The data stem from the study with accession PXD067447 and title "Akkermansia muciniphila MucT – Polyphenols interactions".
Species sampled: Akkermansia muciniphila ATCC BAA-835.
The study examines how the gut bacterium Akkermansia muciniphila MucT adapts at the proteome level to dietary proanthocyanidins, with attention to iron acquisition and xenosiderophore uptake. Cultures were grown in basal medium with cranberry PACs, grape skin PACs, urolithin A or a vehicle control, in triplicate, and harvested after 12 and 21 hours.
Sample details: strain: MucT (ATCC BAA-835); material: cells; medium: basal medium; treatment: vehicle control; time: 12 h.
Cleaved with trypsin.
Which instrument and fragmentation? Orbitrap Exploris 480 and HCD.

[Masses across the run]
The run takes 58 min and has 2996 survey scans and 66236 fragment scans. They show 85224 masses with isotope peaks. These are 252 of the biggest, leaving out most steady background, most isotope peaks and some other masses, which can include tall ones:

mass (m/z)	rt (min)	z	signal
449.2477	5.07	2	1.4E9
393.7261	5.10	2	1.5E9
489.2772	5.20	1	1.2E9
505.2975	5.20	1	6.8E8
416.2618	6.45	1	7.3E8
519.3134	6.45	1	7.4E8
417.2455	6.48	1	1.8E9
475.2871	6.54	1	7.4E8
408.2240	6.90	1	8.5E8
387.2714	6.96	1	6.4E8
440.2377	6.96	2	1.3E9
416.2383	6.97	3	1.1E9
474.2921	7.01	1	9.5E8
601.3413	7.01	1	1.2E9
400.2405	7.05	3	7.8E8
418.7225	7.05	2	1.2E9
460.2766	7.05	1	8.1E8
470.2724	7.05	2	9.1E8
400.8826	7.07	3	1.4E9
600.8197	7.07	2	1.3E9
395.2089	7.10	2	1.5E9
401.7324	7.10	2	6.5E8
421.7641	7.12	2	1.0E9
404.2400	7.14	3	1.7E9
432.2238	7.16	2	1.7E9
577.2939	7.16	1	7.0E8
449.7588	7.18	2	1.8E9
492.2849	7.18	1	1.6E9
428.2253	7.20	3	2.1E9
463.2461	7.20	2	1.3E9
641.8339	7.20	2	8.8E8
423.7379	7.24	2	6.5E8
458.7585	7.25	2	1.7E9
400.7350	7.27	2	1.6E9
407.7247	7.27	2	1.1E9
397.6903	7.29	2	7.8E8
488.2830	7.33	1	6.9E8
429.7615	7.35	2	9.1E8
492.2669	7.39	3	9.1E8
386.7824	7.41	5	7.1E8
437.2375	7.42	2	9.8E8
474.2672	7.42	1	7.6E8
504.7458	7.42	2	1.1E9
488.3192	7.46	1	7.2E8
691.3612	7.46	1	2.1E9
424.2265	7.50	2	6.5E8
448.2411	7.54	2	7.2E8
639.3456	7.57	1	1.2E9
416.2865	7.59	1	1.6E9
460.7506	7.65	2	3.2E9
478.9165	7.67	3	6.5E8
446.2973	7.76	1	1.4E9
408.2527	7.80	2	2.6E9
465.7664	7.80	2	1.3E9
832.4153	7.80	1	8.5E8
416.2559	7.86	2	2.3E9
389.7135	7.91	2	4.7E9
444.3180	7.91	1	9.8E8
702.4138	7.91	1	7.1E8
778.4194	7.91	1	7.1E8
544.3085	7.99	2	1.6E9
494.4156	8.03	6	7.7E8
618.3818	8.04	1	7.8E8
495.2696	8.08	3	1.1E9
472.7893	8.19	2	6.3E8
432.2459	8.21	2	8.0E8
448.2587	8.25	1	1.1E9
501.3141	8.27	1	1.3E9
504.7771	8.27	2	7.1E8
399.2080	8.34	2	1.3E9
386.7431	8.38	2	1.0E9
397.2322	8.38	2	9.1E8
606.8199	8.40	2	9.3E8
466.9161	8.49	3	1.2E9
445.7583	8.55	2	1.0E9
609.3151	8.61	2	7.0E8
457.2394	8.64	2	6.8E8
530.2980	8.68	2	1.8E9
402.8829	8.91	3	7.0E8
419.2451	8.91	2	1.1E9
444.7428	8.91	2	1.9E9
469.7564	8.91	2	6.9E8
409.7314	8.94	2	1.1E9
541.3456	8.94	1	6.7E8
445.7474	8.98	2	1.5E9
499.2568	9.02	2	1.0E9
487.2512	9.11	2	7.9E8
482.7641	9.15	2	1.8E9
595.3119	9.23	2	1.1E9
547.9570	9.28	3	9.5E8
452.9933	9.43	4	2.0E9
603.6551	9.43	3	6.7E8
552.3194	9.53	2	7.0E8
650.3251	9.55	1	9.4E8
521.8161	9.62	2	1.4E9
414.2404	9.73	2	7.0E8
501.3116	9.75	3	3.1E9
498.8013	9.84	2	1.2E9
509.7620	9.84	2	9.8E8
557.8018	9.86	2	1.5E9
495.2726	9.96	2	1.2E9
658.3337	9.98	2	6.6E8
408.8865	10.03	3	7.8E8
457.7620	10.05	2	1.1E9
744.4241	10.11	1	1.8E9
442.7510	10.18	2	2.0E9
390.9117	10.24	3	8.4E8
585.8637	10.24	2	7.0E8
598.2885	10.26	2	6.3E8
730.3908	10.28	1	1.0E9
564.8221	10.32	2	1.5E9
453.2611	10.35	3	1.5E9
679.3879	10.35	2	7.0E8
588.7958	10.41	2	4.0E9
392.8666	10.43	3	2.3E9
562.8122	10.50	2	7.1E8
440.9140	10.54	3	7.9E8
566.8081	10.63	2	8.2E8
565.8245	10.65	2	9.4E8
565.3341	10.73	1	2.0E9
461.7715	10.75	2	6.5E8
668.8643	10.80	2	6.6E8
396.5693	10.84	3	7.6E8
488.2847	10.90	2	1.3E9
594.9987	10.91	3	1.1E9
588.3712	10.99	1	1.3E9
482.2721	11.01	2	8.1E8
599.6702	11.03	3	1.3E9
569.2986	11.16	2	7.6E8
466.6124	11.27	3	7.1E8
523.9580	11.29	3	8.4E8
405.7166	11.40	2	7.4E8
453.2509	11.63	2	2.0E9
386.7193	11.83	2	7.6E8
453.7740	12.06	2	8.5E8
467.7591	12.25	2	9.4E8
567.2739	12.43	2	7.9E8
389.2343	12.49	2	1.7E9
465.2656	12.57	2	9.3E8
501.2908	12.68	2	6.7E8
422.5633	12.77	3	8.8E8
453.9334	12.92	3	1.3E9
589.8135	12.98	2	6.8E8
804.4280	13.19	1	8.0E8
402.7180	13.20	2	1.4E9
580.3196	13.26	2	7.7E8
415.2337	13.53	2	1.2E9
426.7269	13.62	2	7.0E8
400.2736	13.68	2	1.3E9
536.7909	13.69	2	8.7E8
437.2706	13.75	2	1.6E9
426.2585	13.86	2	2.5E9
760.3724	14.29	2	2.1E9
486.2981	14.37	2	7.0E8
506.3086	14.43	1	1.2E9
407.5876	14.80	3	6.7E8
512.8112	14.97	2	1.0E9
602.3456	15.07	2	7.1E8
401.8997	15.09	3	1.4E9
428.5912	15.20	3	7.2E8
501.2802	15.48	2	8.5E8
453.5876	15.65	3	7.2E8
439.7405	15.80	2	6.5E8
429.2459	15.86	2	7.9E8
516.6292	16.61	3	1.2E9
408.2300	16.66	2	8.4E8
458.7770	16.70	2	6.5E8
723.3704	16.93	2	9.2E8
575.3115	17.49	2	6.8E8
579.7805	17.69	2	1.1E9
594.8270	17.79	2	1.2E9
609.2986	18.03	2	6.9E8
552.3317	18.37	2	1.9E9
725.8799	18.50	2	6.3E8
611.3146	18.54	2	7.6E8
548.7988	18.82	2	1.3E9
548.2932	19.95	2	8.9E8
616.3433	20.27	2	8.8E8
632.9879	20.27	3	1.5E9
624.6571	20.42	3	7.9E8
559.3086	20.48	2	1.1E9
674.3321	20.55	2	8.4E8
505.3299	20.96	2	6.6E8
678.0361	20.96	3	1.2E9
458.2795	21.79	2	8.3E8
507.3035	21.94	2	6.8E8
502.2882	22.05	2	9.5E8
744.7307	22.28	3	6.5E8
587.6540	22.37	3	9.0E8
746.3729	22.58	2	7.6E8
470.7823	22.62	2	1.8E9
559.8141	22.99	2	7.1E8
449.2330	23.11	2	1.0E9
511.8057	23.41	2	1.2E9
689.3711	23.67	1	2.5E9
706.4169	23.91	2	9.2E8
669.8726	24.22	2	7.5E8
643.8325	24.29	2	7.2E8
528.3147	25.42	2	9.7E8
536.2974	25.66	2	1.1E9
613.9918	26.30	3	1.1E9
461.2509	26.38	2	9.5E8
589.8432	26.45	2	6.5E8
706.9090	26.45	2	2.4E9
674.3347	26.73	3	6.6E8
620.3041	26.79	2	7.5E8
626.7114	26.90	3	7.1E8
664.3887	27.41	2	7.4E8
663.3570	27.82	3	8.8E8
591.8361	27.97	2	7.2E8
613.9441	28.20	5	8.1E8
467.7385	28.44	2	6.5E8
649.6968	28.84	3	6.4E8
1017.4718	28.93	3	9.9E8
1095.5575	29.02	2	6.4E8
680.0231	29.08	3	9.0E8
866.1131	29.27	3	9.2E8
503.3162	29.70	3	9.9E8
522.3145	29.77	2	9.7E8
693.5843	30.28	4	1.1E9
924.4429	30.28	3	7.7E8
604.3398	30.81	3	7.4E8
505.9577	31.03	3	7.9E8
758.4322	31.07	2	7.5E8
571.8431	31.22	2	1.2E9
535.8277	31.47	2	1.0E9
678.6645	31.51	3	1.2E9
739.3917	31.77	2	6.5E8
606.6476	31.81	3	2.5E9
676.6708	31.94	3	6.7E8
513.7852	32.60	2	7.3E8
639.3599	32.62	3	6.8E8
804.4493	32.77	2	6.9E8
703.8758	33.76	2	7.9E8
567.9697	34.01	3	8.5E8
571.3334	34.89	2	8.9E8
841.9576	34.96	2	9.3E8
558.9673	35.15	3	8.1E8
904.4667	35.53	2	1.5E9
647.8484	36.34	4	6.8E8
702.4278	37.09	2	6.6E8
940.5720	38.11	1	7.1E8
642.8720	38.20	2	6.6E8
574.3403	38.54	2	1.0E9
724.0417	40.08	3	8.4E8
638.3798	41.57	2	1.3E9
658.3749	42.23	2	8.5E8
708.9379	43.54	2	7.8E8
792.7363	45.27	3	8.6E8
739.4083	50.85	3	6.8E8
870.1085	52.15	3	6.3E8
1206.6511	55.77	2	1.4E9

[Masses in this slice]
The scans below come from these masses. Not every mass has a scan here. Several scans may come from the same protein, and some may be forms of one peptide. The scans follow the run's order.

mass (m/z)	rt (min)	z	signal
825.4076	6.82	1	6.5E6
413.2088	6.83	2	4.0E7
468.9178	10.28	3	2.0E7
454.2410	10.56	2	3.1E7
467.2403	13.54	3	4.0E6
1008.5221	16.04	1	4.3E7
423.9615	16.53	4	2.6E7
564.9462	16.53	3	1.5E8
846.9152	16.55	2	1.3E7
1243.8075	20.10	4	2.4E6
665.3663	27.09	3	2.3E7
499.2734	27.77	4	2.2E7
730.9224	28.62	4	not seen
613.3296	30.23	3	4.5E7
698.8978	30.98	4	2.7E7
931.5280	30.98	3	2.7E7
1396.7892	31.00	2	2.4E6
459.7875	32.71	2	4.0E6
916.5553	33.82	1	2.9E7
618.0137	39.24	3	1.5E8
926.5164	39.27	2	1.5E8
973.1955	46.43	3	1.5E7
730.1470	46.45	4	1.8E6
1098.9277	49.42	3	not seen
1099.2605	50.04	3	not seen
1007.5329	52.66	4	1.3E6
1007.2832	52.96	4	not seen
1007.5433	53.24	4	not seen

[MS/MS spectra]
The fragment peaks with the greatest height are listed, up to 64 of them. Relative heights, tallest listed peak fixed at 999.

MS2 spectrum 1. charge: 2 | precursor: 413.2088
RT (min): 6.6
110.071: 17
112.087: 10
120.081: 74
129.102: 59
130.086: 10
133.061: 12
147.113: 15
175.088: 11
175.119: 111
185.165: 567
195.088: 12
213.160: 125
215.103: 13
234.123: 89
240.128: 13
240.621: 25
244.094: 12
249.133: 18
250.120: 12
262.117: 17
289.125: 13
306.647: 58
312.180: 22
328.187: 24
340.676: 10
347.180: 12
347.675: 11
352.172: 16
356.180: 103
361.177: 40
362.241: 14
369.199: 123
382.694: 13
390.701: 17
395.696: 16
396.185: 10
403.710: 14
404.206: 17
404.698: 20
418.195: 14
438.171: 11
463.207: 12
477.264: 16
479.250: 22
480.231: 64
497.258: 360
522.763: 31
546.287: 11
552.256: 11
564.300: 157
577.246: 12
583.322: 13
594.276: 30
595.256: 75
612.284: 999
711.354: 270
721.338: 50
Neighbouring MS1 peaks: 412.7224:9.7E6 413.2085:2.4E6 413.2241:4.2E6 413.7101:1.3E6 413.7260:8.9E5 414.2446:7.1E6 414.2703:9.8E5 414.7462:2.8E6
Match: NFSDKSK (confidence 99%)
From: Beta-hexosaminidase Amuc_2136 (Amuc_2136, B2UPR7)
Peak identities: Imm-F 120.081; y1-H2O 129.102; y1-NH3 130.086; y1 147.113; a2 234.123; b2 262.117; y6-H2O++ 347.180; y6-NH3++ 347.675; y6++ 356.180; y3 362.241; parent-H2O++ 404.206; parent-NH3++ 404.698; internal SDKS 418.195; y4 477.264; y5-H2O 546.287; y5 564.300; y6 711.354
Probable co-eluting peptide: LVDQGHR, charge 2, m/z 412.72; its peaks: y1 175.119; b2 213.160; b3 328.187; y3 369.199; y4 497.258; y5 612.284

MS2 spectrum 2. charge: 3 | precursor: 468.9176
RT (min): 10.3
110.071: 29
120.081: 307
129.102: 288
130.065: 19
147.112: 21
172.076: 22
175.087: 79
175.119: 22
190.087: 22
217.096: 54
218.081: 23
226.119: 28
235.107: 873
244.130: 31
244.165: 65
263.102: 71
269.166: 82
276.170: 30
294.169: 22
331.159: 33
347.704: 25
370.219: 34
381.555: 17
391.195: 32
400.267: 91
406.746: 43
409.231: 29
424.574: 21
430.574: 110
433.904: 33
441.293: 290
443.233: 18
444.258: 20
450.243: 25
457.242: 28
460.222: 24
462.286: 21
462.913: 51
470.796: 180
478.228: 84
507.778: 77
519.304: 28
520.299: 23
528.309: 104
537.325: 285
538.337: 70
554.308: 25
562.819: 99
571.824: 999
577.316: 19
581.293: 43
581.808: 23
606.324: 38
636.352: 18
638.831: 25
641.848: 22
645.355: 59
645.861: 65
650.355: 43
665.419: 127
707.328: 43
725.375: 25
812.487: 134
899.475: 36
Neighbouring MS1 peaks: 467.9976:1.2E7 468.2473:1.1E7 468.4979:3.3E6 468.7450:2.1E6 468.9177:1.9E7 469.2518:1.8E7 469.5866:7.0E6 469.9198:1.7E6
Match: DFSDKFKHRPK (confidence 99%)
From: Beta-hexosaminidase Amuc_2136 (Amuc_2136, B2UPR7)
Peak identities: Imm-H 110.071; Imm-F 120.081; y1-H2O 129.102; y1 147.112; a2 235.107; internal DK 244.130; y2 244.165; b2 263.102; y4++ 269.166; internal KF 276.170; internal HR 294.169; internal SDK 331.159; y9+++ 381.555; internal DKF 391.195; y3 400.267; y6++ 406.746; y10+++ 430.574; y7-NH3++ 462.286; parent-H2O+++ 462.913; y7++ 470.796; internal FSDK 478.228; y8-H2O++ 519.304; y4-NH3 520.299; y8++ 528.309; y4 537.325; y9-H2O++ 562.819; y9++ 571.824; b9++ 581.293; y10-H2O++ 636.352; y10++ 645.355; y10++ isotope 645.861; y5 665.419; y6 812.487

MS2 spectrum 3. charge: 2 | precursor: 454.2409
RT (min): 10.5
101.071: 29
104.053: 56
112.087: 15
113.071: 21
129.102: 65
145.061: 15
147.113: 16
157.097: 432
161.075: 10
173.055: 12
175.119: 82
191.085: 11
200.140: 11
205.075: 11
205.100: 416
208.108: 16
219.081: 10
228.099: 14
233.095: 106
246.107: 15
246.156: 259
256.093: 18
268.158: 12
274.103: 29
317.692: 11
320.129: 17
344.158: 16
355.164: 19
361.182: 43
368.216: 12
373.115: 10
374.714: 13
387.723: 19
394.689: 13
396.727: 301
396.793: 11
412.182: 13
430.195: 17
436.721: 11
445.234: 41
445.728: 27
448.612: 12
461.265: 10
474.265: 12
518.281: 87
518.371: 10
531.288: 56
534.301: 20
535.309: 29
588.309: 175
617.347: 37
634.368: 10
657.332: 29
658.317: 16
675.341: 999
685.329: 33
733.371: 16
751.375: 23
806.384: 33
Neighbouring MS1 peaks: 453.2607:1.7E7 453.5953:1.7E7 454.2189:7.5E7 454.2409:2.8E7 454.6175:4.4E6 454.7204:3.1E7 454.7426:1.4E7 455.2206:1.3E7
Match: DGTVGFRR (confidence 99%)
From: Beta-hexosaminidase Amuc_2136 (Amuc_2136, B2UPR7)
Peak identities: Imm-R-NH3 112.087; a2 145.061; b2 173.055; y1 175.119; a3 246.107; b3-H2O 256.093; y4++ 268.158; b3 274.103; y5++ 317.692; b4-H2O 355.164; y6++ 368.216; y7-H2O++ 387.723; y7++ 396.727; b5-H2O 412.182; b5 430.195; parent-H2O++ 445.234; parent-NH3++ 445.728; y3-NH3 461.265; y4-NH3 518.281; y4 535.309; y5-NH3 617.347

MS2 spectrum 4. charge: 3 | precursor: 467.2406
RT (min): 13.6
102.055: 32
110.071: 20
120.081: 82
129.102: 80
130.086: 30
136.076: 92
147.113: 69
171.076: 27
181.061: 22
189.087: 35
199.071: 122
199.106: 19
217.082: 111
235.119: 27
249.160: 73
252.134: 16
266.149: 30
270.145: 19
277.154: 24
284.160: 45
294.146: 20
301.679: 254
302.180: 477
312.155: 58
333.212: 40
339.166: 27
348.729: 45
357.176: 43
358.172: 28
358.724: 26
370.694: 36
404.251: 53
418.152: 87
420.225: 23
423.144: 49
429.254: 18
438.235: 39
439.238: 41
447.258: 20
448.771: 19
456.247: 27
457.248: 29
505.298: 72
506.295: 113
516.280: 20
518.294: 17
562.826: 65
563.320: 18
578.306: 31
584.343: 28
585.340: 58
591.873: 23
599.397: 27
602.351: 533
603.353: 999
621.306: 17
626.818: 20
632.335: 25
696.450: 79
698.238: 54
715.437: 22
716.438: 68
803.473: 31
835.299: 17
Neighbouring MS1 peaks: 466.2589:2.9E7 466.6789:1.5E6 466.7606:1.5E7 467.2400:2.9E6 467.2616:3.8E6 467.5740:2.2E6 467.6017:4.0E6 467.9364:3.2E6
Match: none found
Part of the spectrum fits: ESIPTASVK, charge 2, m/z 466.26; its peaks: y1 147.113; b2 217.082; y3 333.212; y4 404.251; y5 505.298; y6 602.351; y7 715.437

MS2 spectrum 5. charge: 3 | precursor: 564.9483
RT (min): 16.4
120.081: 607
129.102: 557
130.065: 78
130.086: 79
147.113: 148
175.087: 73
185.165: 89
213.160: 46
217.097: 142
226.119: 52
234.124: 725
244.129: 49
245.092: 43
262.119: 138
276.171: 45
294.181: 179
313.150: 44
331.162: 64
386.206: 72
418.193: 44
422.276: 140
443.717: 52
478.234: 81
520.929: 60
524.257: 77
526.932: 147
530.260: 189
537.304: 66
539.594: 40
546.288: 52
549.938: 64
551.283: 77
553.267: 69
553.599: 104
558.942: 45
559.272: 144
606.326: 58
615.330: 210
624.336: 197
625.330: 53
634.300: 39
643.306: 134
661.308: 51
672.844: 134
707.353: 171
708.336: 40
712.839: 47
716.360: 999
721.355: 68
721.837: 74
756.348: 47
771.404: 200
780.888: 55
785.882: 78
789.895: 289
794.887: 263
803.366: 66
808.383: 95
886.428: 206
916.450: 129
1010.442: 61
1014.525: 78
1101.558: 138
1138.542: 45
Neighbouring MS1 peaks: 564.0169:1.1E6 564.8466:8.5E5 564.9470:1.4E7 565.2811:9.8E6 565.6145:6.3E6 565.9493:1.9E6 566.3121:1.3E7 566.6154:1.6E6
Relative to scan 1, the neutral mass is about 867.42 Da heavier. The peaks in common include that scan's b2 and y1. Shifted by that mass, divided by the ion's charge: that scan's y6++ to 789.895 (y13++ here).
Match: NFSDKSKDFSDKFK (confidence 99%)
From: Beta-hexosaminidase Amuc_2136 (Amuc_2136, B2UPR7)
Peak identities: Imm-F 120.081; y1-H2O 129.102; y1-NH3 130.086; y1 147.113; a2 234.124; internal DK 244.129; b2-NH3 245.092; b2 262.119; y2-H2O 276.171; y2 294.181; internal SDK-H2O 313.150; internal SDK 331.162; y6++ 386.206; internal SDKS 418.193; y3 422.276; y7++ 443.717; internal FSDK 478.234; y13+++ 526.932; y4 537.304; y9++ 551.283; parent-H2O+++ 558.942; parent-NH3+++ 559.272; y5-H2O 606.326; y10++ 615.330; y5 624.336; y11++ 672.844; y12-H2O++ 707.353; y12++ 716.360; y6 771.404; y13-H2O++ 780.888; y13++ 789.895; y7 886.428; y8 1014.525; y9 1101.558

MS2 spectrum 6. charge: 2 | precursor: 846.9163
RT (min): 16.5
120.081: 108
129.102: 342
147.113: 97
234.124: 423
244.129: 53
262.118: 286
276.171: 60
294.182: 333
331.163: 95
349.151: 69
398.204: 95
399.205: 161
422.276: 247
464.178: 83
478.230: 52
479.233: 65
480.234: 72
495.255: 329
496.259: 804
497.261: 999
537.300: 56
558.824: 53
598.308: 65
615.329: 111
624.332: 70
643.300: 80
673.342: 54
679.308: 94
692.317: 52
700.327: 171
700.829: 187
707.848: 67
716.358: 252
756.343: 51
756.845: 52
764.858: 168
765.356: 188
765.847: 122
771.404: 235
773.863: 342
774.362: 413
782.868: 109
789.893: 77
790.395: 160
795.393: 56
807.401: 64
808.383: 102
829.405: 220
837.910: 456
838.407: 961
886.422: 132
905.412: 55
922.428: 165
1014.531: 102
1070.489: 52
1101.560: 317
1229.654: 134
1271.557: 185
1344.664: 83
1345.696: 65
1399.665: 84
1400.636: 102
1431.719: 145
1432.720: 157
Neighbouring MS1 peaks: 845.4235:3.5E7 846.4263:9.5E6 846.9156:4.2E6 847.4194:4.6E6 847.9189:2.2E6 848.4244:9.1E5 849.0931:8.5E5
The same neutral mass as scan 5, in a different charge state and at about the same time. Shared peaks include scan 5's y5, y6, y7, y8, y9, y10++, y12++ and y13++.
Match: NFSDKSKDFSDKFK (confidence 99%)
From: Beta-hexosaminidase Amuc_2136 (Amuc_2136, B2UPR7)
Peak identities: Imm-F 120.081; y1-H2O 129.102; y1 147.113; a2 234.124; internal DK 244.129; b2 262.118; y2-H2O 276.171; y2 294.182; internal SDK 331.163; b3 349.151; y3 422.276; b4 464.178; internal FSDK 478.230; y4 537.300; y10++ 615.329; y5 624.332; b6 679.308; b12++ 700.327; b12++ isotope 700.829; y12-NH3++ 707.848; y12++ 716.358; b13-H2O++ 764.858; b13-NH3++ 765.356; y6 771.404; b13++ 773.863; b13++ isotope 774.362; y13++ 789.893; b7 807.401; parent-H2O++ 837.910; parent-NH3++ 838.407; y7 886.422; b8 922.428; y8 1014.531; y9 1101.560; y10 1229.654; b11 1271.557; y12 1431.719; y12 isotope 1432.720

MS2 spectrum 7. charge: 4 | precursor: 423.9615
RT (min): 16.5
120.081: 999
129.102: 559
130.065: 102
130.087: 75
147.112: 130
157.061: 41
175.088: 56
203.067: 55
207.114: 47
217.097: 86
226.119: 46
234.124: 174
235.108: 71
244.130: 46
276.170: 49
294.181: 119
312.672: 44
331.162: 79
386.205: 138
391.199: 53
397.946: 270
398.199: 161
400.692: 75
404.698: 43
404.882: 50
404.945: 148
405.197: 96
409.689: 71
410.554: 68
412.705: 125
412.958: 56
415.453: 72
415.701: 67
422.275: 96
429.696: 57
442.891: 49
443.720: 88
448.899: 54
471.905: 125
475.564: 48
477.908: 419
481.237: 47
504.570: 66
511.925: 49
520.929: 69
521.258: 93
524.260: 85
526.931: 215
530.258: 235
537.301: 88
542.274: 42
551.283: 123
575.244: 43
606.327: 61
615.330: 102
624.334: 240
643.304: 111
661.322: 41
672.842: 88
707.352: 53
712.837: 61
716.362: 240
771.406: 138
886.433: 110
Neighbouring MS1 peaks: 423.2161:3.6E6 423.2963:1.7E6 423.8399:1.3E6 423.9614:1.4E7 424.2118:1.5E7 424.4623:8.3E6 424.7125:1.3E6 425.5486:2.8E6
Same neutral mass as scan 6, in a different charge state and at about the same time. The peaks in common include scan 6's y2, y3, y4, y5, y6, y7, y10++ and y12++.
Match: NFSDKSKDFSDKFK (confidence 99%)
From: Beta-hexosaminidase Amuc_2136 (Amuc_2136, B2UPR7)
Peak identities: Imm-F 120.081; y1-H2O 129.102; y1-NH3 130.087; y1 147.112; internal SD 203.067; internal FS-CO 207.114; internal FS-H2O 217.097; a2 234.124; internal FS 235.108; internal DK 244.130; y2-H2O 276.170; y2 294.181; y5++ 312.672; internal SDK 331.162; y6++ 386.205; internal KDF 391.199; y10+++ 410.554; y3 422.275; y7++ 443.720; y11+++ 448.899; y12+++ 477.908; y13+++ 526.931; y4 537.301; y9-H2O++ 542.274; y9++ 551.283; b5-NH3 575.244; y5-H2O 606.327; y10++ 615.330; y5 624.334; y11++ 672.842; y12-H2O++ 707.352; y12++ 716.362; y6 771.406; y7 886.433

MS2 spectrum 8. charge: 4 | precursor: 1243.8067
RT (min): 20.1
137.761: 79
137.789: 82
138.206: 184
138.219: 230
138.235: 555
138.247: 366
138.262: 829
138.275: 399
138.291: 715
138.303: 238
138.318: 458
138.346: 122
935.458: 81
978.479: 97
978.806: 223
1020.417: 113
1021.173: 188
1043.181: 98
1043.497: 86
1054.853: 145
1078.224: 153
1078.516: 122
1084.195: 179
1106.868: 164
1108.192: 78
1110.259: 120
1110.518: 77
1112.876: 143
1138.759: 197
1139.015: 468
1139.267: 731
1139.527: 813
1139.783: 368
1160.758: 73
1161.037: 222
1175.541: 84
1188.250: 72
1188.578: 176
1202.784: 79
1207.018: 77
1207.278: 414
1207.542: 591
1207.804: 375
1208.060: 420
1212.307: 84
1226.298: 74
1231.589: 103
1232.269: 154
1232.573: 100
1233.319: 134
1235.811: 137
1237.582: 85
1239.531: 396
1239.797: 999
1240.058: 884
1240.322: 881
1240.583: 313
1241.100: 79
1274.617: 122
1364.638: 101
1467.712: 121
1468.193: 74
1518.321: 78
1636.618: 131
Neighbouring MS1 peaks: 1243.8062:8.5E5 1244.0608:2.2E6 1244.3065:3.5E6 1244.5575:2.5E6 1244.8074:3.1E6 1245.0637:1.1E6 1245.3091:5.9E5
Match: not identified

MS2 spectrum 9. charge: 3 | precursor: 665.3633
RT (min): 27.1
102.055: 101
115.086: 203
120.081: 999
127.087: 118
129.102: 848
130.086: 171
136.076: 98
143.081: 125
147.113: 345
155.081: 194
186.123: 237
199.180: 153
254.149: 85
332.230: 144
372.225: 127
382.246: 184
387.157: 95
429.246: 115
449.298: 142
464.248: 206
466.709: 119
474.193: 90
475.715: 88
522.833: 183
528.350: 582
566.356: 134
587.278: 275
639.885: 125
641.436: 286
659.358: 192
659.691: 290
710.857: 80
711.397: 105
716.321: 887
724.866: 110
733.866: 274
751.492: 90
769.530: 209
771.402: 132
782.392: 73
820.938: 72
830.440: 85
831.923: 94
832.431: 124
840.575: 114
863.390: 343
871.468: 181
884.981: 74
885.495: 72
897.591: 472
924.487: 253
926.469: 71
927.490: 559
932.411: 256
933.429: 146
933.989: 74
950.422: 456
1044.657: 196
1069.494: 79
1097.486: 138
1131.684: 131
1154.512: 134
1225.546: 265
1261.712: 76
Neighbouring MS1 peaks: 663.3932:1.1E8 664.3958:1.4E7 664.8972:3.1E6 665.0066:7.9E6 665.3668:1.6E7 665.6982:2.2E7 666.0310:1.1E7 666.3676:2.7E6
Match: RDDSLEFSFGAKLPVGKK (confidence 99%)
From: Beta-hexosaminidase Amuc_2136 (Amuc_2136, B2UPR7)
Peak identities: Imm-E 102.055; Imm-F 120.081; y1-H2O 129.102; y1-NH3 130.086; y1 147.113; internal GK 186.123; internal PVG 254.149; y3 332.230; internal PVGK 382.246; b3 387.157; y9++ 449.298; b8-H2O++ 466.709; b4 474.193; b8++ 475.715; y10++ 522.833; y5 528.350; b5 587.278; y12++ 639.885; y6 641.436; parent-H2O+++ 659.358; parent-NH3+++ 659.691; b6 716.321; b13-H2O++ 724.866; b13++ 733.866; y7 769.530; b14++ 782.392; b15++ 831.923; b15++ isotope 832.431; y8 840.575; b7 863.390; y9 897.591; b17++ 924.487; b8-H2O 932.411; b8 950.422; y10 1044.657; a9 1069.494; b9 1097.486; y11 1131.684; b10 1154.512; b11 1225.546

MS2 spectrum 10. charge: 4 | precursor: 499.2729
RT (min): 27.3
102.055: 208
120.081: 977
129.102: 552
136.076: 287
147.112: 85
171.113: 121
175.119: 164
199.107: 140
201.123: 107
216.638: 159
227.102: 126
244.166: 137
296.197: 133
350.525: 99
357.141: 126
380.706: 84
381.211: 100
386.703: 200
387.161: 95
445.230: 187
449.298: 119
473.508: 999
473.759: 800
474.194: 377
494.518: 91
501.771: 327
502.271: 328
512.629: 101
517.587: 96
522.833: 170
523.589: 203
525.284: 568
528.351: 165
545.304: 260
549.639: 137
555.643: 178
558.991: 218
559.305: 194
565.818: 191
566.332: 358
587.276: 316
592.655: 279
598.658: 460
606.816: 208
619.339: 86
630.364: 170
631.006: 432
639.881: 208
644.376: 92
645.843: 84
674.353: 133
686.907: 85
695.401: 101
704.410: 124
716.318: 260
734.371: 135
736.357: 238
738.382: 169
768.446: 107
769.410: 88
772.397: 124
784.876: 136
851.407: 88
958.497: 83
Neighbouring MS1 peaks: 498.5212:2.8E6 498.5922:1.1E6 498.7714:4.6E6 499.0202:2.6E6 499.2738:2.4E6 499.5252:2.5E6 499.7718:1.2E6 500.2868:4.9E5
The same neutral mass as scan 9, at another charge and at about the same time. The peaks in common include that scan's b4, b5, b6, y1, y5, y9++, y10++ and y12++.
Match: RDDSLEFSFGAKLPVGKK (confidence 90%)
From: Beta-hexosaminidase Amuc_2136 (Amuc_2136, B2UPR7)
Peak identities: Imm-E 102.055; Imm-F 120.081; y1-H2O 129.102; y1 147.112; b3 387.161; y9++ 449.298; b4 474.194; y10++ 522.833; y5 528.351; b5 587.276; y12++ 639.881; y13-H2O++ 695.401; y13++ 704.410; b6 716.318

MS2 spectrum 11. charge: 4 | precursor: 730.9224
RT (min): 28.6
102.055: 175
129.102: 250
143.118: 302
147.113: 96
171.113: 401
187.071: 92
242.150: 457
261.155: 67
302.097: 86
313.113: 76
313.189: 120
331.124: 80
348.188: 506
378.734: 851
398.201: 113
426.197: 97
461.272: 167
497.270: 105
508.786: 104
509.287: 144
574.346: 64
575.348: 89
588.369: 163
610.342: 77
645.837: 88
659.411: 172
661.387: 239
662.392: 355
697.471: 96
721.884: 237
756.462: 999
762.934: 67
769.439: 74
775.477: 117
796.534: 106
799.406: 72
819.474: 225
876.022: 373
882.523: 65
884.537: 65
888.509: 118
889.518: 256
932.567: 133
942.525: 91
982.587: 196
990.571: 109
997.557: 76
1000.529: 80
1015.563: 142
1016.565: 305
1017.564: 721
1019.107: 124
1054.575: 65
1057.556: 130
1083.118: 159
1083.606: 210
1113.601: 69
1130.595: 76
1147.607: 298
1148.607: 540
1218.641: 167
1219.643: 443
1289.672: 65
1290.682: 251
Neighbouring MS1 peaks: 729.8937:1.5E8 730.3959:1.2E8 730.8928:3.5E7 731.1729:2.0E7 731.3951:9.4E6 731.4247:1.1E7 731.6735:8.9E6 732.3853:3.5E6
Match: KVKVEIVGEPEKTSLLLDGEPAGTAVLK (confidence 90%)
From: Beta-hexosaminidase Amuc_2136 (Amuc_2136, B2UPR7)
Peak identities: Imm-E 102.055; y1-H2O 129.102; y1 147.113; internal DGE 302.097; y8++ 378.734; internal PAGTA 398.201; internal PAGTAV 497.270; y6 588.369; y7 659.411; b6 697.471; y8 756.462; b14++ 762.934; b7 796.534; b15++ 819.474; b16++ 876.022; b17++ 932.567; y10 942.525; b9 982.587; y21-NH3++ 1054.575; y11 1057.556; b20++ 1083.118

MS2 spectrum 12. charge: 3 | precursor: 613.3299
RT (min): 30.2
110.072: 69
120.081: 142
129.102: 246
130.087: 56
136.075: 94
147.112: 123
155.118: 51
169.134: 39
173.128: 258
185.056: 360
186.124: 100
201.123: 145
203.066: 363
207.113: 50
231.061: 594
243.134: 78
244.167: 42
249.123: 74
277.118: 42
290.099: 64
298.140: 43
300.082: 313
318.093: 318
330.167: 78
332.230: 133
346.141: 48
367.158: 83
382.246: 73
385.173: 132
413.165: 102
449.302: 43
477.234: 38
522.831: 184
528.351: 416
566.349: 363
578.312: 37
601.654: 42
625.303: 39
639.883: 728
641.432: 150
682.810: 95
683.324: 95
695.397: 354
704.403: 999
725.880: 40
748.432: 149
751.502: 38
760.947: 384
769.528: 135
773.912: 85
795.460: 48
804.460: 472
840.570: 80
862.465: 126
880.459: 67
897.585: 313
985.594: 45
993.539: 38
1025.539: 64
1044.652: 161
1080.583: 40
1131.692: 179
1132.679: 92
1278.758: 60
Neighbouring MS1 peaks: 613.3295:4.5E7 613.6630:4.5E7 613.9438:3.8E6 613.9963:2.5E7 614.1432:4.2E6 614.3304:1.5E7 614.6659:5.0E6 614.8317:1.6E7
Relative to scan 10, this peptide measures about 156.09 Da lighter. Shared peaks include scan 10's y1, y5, y9++, y10++, y12++ and y13++. Shifted by that mass: scan 10's b3 to 231.061 (b2 here), b4 to 318.093 (b3 here).
Match: DDSLEFSFGAKLPVGKK (confidence 99%)
From: Beta-hexosaminidase Amuc_2136 (Amuc_2136, B2UPR7)
Peak identities: Imm-F 120.081; y1-H2O 129.102; y1-NH3 130.087; y1 147.112; internal SL-CO 173.128; internal GK 186.124; internal SL 201.123; a2 203.066; b2 231.061; internal LE 243.134; internal EF-CO 249.123; internal EF 277.118; a3 290.099; b3-H2O 300.082; b3 318.093; internal SLE 330.167; y3 332.230; internal PVGK 382.246; b4-H2O 413.165; y9++ 449.302; internal SLEF 477.234; y10++ 522.831; y5 528.351; y11++ 566.349; y12++ 639.883; y6 641.432; y13-H2O++ 695.397; y13++ 704.403; y14++ 760.947; y7 769.528; y15-H2O++ 795.460; y15++ 804.460; y8 840.570; y9 897.585; y10 1044.652; y11 1131.692; y12 1278.758

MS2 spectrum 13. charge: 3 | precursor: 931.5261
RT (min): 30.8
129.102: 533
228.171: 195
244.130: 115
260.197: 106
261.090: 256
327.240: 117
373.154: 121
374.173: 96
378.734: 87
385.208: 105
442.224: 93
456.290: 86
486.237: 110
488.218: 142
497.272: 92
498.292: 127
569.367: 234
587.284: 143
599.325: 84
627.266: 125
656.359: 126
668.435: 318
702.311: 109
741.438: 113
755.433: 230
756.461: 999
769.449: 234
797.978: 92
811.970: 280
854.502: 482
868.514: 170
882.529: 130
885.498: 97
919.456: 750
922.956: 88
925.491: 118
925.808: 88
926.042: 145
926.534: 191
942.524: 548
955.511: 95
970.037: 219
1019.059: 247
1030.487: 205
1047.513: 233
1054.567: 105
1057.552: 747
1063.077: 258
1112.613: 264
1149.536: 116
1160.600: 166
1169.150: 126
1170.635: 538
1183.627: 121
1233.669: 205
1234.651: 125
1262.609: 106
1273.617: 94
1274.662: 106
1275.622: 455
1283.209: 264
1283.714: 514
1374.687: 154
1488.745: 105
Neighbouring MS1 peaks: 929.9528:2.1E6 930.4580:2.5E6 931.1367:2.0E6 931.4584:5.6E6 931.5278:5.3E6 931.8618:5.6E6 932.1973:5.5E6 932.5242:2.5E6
Relative to scan 11, the neutral mass is about 128.10 Da lighter. The peaks in common include that scan's y8, y8++, y10 and y11. Shifted by that mass, divided by the ion's charge: scan 11's b6 to 569.367 (b5 here), b7 to 668.435 (b6 here), b9 to 854.502 (b8 here), b15++ to 755.433 (b14++ here), b16++ to 811.970 (b15++ here).
Match: VKVEIVGEPEKTSLLLDGEPAGTAVLK (confidence 99%)
From: Beta-hexosaminidase Amuc_2136 (Amuc_2136, B2UPR7)
Peak identities: y1-H2O 129.102; b2 228.171; y2 260.197; b3 327.240; y8++ 378.734; b4 456.290; internal PAGTAV 497.272; b5 569.367; internal PEKTSL 656.359; b6 668.435; b14++ 755.433; y8 756.461; b15++ 811.970; b8 854.502; b16++ 868.514; y9 885.498; y10-NH3 925.491; b17++ 926.042; y10 942.524; y19++ 970.037; b19++ 1019.059; y21-NH3++ 1054.567; y11 1057.552; y21++ 1063.077; y22++ 1112.613; y23++ 1169.150; y12 1170.635; y24++ 1233.669; y25++ 1283.209; y13 1283.714

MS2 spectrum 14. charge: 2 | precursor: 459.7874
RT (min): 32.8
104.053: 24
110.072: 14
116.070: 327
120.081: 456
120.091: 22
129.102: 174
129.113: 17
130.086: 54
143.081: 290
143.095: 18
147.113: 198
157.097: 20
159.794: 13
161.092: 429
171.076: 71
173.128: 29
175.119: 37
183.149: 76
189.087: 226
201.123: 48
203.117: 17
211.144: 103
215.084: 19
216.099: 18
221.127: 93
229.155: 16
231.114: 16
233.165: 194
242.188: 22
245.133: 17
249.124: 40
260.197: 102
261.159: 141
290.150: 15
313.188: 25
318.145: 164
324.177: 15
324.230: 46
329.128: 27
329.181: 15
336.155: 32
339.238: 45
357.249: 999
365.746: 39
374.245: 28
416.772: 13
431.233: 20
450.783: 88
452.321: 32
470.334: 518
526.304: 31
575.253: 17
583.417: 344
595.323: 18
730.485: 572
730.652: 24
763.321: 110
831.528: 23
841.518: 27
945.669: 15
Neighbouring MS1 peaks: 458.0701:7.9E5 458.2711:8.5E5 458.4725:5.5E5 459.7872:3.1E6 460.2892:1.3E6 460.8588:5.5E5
Match: STFILPLK (confidence 99%)
From: Beta-hexosaminidase Amuc_2136 (Amuc_2136, B2UPR7)
Peak identities: Imm-F 120.081; y1-H2O 129.102; y1-NH3 130.086; y1 147.113; a2 161.092; b2-H2O 171.076; internal LP-CO 183.149; b2 189.087; internal LP 211.144; internal TF-CO 221.127; internal TF-H2O 231.114; internal FI-CO 233.165; y2-H2O 242.188; internal TF 249.124; y2 260.197; internal FI 261.159; b3-H2O 318.145; internal ILP 324.230; b3 336.155; y3-H2O 339.238; y3 357.249; y6++ 365.746; internal FIL 374.245; b4-H2O 431.233; parent-H2O++ 450.783; y4-H2O 452.321; y4 470.334; y5 583.417; y6 730.485; y7 831.528

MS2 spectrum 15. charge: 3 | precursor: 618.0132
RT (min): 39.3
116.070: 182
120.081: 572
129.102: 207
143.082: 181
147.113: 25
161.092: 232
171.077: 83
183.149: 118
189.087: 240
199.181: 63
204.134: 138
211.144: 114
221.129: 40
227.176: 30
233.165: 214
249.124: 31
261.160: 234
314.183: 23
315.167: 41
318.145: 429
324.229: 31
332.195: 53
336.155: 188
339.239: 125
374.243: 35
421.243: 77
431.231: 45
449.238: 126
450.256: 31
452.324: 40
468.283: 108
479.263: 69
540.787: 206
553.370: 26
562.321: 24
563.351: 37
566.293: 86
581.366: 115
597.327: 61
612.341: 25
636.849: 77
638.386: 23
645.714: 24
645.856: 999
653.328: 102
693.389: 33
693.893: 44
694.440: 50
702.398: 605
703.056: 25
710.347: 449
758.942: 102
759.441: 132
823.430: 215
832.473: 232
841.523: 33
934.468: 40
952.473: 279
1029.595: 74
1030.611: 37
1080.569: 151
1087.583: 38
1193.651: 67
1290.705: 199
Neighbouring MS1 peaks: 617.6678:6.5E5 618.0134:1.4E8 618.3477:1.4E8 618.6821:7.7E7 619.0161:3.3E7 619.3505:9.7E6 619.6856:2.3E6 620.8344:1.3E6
Relative to scan 14, this peptide measures about 933.46 Da heavier. The peaks in common include that scan's b2, b3 and y1. Moved by the same mass, divided by the ion's charge: scan 14's y2 to 1193.651 (y11 here), y3 to 1290.705 (y12 here), y6++ to 832.473 (y15++ here).
Match: STFILPLKELGSSFQGK (confidence 99%)
From: Beta-hexosaminidase Amuc_2136 (Amuc_2136, B2UPR7)
Peak identities: Imm-F 120.081; y1-H2O 129.102; y1 147.113; a2 161.092; b2-H2O 171.077; internal LP-CO 183.149; b2 189.087; internal IL-CO 199.181; y2 204.134; internal LP 211.144; internal TF-CO 221.129; internal IL 227.176; internal FI-CO 233.165; internal TF 249.124; internal FI 261.160; y3-H2O 314.183; y3-NH3 315.167; b3-H2O 318.145; internal ILP 324.229; y3 332.195; b3 336.155; internal PLK 339.239; internal FIL 374.243; a4 421.243; b4-H2O 431.231; b4 449.238; internal LPLK 452.324; internal PLKE 468.283; y4 479.263; y10++ 540.787; b5 562.321; y5 566.293; internal PLKEL 581.366; y11++ 597.327; parent-NH3+++ 612.341; y12-H2O++ 636.849; internal PLKELG 638.386; y12++ 645.856; y6 653.328; y13-H2O++ 693.389; y13-H2O++ isotope 693.893; y13++ 702.398; y7 710.347; y14++ 758.942; y14++ isotope 759.441; y8 823.430; y15++ 832.473; y9-H2O 934.468; y9 952.473; b9 1029.595; y10 1080.569; y11 1193.651; y12 1290.705

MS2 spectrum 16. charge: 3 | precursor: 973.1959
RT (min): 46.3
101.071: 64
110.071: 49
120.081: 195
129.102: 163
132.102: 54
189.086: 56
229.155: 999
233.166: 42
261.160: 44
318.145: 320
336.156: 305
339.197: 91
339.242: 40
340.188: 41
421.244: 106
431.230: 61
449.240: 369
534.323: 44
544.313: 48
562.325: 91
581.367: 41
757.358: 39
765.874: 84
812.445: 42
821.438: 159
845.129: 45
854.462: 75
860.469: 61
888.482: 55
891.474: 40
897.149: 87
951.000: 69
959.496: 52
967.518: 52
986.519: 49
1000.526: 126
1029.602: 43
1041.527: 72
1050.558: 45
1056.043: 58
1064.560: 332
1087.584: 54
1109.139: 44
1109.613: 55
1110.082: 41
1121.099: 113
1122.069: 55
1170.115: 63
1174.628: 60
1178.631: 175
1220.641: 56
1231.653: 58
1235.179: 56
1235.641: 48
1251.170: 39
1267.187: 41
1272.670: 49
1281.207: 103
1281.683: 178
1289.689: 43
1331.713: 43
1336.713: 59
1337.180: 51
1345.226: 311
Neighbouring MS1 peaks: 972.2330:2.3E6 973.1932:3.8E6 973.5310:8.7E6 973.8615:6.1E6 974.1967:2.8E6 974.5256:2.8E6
Compared with scan 15, the neutral mass is about 1065.55 Da heavier. Shared peaks include that scan's b2, b3, b4, b5 and b9. Moved by the same mass, divided by the ion's charge: scan 15's y12++ to 1178.631 (y21++ here), y13++ to 1235.179 (y22++ here).
Match: STFILPLKELGSSFQGKVFHMNVQPL (confidence 90%)
From: Beta-hexosaminidase Amuc_2136 (Amuc_2136, B2UPR7)
Peak identities: Imm-Q 101.071; Imm-H 110.071; Imm-F 120.081; y1 132.102; b2 189.086; y2 229.155; internal FI-CO 233.166; internal FI 261.160; b3-H2O 318.145; b3 336.156; internal PLK 339.242; y3-NH3 340.188; a4 421.244; b4-H2O 431.230; b4 449.240; b5-H2O 544.313; b5 562.325; internal PLKEL 581.367; parent-NH3+++ 967.518; b9 1029.602; y19-H2O++ 1064.560; y20-H2O++ 1121.099; y21-NH3++ 1170.115; b21++ 1174.628; y21++ 1178.631; b22++ 1231.653; y22++ 1235.179; b23-NH3++ 1272.670; b24-NH3++ 1336.713; b24++ 1345.226

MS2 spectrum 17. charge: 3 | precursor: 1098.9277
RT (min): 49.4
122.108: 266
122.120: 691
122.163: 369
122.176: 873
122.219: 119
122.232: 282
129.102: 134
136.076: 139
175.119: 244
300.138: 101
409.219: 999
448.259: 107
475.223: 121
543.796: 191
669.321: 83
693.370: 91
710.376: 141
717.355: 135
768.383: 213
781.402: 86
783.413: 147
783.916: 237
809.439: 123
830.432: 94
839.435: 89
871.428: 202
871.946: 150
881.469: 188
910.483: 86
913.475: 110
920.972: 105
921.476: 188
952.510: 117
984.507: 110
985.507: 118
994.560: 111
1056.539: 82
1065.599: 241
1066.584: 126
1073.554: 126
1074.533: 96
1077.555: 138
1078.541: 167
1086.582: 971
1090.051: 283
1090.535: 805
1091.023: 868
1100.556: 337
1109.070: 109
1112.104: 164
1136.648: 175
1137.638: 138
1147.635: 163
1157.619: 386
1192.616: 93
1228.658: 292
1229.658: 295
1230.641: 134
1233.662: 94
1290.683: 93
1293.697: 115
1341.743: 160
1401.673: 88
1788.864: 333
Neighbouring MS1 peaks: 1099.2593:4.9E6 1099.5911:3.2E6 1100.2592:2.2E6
Match: LTMELELTAAPEGKEQVLLAAPEGELLAVMK (confidence 90%)
From: Beta-hexosaminidase Amuc_2136 (Amuc_2136, B2UPR7)
Peak identities: y1-H2O 129.102; y4 448.259; b4 475.223; y10++ 543.796; internal PEGKEQ 669.321; b6 717.355; b7 830.432; b16++ 871.428; b8-H2O 913.475; b17++ 920.972; b17++ isotope 921.476; b9-H2O 984.507; b9-H2O isotope 985.507; b10 1073.554; y10 1086.582; y11 1157.619; y12 1228.658; y12 isotope 1229.658; y13 1341.743

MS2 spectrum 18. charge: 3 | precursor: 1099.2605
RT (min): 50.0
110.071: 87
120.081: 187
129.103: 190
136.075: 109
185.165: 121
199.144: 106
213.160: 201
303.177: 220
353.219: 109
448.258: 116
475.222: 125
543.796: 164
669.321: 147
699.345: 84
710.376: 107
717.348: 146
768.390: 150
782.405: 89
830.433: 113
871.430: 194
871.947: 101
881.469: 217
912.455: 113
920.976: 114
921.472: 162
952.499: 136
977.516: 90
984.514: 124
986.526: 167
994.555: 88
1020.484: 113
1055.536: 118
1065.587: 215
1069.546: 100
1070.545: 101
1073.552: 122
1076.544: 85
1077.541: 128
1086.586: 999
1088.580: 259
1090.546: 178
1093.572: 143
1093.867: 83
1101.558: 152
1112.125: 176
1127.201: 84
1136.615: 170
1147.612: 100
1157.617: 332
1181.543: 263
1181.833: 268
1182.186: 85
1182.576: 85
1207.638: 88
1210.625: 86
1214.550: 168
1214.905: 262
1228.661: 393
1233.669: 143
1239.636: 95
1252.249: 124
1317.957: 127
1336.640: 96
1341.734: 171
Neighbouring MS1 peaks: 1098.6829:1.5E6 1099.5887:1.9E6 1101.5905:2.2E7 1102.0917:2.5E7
Match: LTMELELTAAPEGKEQVLLAAPEGELLAVMK as its M+1 isotope (confidence 90%)
From: Beta-hexosaminidase Amuc_2136 (Amuc_2136, B2UPR7)
Peak identities: y1-H2O 129.103; internal LAAP 353.219; y4 448.258; b4 475.222; y10++ 543.796; internal PEGKEQ 669.321; b6-H2O 699.345; b6 717.348; b7 830.433; b16++ 871.430; b17-NH3++ 912.455; b17++ 920.976; b17++ isotope 921.472; b18++ 977.516; b9-H2O 984.514; b10-H2O 1055.536; b10 1073.552; y10 1086.586; y11 1157.617; y12 1228.661; y13 1341.734

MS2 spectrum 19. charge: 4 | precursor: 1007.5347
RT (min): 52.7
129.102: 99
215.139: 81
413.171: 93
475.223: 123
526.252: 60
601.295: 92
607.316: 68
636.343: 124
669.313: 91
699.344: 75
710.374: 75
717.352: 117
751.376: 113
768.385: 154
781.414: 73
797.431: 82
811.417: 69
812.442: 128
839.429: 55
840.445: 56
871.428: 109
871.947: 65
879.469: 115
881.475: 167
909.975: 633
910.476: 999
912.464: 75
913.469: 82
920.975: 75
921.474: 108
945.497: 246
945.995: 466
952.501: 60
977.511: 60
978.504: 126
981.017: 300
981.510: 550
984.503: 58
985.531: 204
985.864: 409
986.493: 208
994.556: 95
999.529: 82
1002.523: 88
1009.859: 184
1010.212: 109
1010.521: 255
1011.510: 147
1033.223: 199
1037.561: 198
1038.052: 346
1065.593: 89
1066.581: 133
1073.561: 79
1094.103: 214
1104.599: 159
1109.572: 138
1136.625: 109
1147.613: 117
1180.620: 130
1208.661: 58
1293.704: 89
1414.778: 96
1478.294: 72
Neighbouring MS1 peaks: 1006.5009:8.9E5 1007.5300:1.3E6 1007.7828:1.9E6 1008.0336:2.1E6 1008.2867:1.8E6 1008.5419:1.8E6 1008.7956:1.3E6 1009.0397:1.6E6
Compared with scan 17, this peptide measures about 732.35 Da heavier. Recurring here: that scan's b4, b6, b10, b16++ and b17++. Shifted by that mass, divided by the ion's charge: that scan's y4 to 1180.620 (y11 here), y10++ to 909.975 (y17++ here).
Match: LTMELELTAAPEGKEQVLLAAPEGELLAVMKDGTVGFR (confidence 99%)
From: Beta-hexosaminidase Amuc_2136 (Amuc_2136, B2UPR7)
Peak identities: b2 215.139; internal PEGE 413.171; b4 475.223; internal PEGEL 526.252; y6 636.343; b6-H2O 699.344; b6 717.352; y7 751.376; b16++ 871.428; y8 879.469; y17++ 909.975; y17++ isotope 910.476; b17-NH3++ 912.464; b8-H2O 913.469; b17++ 920.975; b17++ isotope 921.474; y18++ 945.497; y18++ isotope 945.995; b18++ 977.511; y19++ 981.017; y19++ isotope 981.510; b9-H2O 984.503; y28+++ 985.531; y28+++ isotope 985.864; b9 1002.523; y9 1010.521; y20++ 1037.561; y31+++ 1066.581; b10 1073.561; y21++ 1094.103; y10 1109.572; y11 1180.620; y12 1293.704

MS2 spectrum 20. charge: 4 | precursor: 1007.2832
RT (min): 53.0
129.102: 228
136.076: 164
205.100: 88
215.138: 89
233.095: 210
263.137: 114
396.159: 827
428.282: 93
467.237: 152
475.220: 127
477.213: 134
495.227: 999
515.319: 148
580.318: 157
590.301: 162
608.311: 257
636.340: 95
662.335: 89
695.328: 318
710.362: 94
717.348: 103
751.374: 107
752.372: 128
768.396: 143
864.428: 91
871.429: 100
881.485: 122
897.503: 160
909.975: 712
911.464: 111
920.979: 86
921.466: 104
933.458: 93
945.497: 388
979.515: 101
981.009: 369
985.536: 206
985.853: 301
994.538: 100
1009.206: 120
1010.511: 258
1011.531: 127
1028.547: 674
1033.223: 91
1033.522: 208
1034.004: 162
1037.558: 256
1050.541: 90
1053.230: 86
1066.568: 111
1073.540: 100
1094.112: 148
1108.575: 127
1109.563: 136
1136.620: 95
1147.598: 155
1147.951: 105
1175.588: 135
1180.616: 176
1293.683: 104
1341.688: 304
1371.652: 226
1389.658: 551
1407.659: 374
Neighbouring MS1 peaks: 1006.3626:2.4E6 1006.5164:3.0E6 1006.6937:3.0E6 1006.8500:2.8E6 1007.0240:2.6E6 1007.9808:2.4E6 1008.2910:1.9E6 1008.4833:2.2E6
Match: unassigned

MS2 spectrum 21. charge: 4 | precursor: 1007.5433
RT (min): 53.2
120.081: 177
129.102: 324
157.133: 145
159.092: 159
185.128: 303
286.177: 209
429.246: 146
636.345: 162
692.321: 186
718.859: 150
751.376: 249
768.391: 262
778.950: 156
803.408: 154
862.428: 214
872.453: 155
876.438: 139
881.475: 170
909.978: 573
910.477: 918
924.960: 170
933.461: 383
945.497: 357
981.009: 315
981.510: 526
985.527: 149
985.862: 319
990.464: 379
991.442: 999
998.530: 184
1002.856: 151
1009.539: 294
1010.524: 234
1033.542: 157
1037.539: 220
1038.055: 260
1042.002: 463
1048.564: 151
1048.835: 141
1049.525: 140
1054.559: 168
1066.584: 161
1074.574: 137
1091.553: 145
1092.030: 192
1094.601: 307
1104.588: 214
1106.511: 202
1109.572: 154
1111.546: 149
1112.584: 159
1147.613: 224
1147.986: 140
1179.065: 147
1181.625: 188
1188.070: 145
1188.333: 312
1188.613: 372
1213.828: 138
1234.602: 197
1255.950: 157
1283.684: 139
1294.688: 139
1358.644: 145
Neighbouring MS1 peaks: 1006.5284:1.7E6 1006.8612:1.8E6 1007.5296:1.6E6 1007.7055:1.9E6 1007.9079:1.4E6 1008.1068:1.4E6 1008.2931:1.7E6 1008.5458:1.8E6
The same precursor as scan 19. Shared peaks include that scan's y9, y10, y17++, y18++, y19++, y20++, y28+++ and y31+++.
Match: LTMELELTAAPEGKEQVLLAAPEGELLAVMKDGTVGFR (confidence 90%)
From: Beta-hexosaminidase Amuc_2136 (Amuc_2136, B2UPR7)
Peak identities: Imm-F 120.081; internal LTA 286.177; y6 636.345; y7 751.376; y8-NH3 862.428; y17++ 909.978; y17++ isotope 910.477; y18++ 945.497; y19++ 981.009; y19++ isotope 981.510; y28+++ 985.527; y28+++ isotope 985.862; y9 1010.524; y20++ 1037.539; y31+++ 1066.584; y10-H2O 1091.553; y10 1109.572

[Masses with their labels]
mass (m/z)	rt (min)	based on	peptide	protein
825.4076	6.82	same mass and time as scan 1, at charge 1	NFSDKSK	Amuc_2136
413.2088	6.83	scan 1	NFSDKSK	Amuc_2136
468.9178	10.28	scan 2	DFSDKFKHRPK	Amuc_2136
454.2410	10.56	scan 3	DGTVGFRR	Amuc_2136
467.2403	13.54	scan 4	unassigned	-
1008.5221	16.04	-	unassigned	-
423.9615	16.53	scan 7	NFSDKSKDFSDKFK	Amuc_2136
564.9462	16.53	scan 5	NFSDKSKDFSDKFK	Amuc_2136
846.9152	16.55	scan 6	NFSDKSKDFSDKFK	Amuc_2136
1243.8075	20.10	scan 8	unassigned	-
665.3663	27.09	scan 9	RDDSLEFSFGAKLPVGKK	Amuc_2136
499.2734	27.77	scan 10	RDDSLEFSFGAKLPVGKK	Amuc_2136
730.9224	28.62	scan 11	KVKVEIVGEPEKTSLLLDGEPAGTAVLK	Amuc_2136
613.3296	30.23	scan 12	DDSLEFSFGAKLPVGKK	Amuc_2136
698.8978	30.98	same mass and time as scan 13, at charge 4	VKVEIVGEPEKTSLLLDGEPAGTAVLK	Amuc_2136
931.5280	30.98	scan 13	VKVEIVGEPEKTSLLLDGEPAGTAVLK	Amuc_2136
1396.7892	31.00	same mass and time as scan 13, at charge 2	VKVEIVGEPEKTSLLLDGEPAGTAVLK	Amuc_2136
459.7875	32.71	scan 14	STFILPLK	Amuc_2136
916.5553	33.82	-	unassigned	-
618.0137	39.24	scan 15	STFILPLKELGSSFQGK	Amuc_2136
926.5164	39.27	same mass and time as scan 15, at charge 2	STFILPLKELGSSFQGK	Amuc_2136
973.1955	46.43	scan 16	STFILPLKELGSSFQGKVFHMNVQPL	Amuc_2136
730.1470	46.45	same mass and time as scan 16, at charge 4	STFILPLKELGSSFQGKVFHMNVQPL	Amuc_2136
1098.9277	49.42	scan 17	LTMELELTAAPEGKEQVLLAAPEGELLAVMK	Amuc_2136
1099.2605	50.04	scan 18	LTMELELTAAPEGKEQVLLAAPEGELLAVMK as its M+1 isotope	Amuc_2136
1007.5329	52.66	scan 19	LTMELELTAAPEGKEQVLLAAPEGELLAVMKDGTVGFR	Amuc_2136
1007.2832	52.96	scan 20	unassigned	-
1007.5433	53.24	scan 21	LTMELELTAAPEGKEQVLLAAPEGELLAVMKDGTVGFR	Amuc_2136

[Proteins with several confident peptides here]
- Scans 1, 2, 3, 5, 6, 7, 9, 10, 11, 12, 13, 14, 15, 16, 17, 18, 19 and 21: 13 peptides of Beta-hexosaminidase Amuc_2136 (Amuc_2136, B2UPR7). These scans cover residues 627-727 and 731-756 of its 756 residues.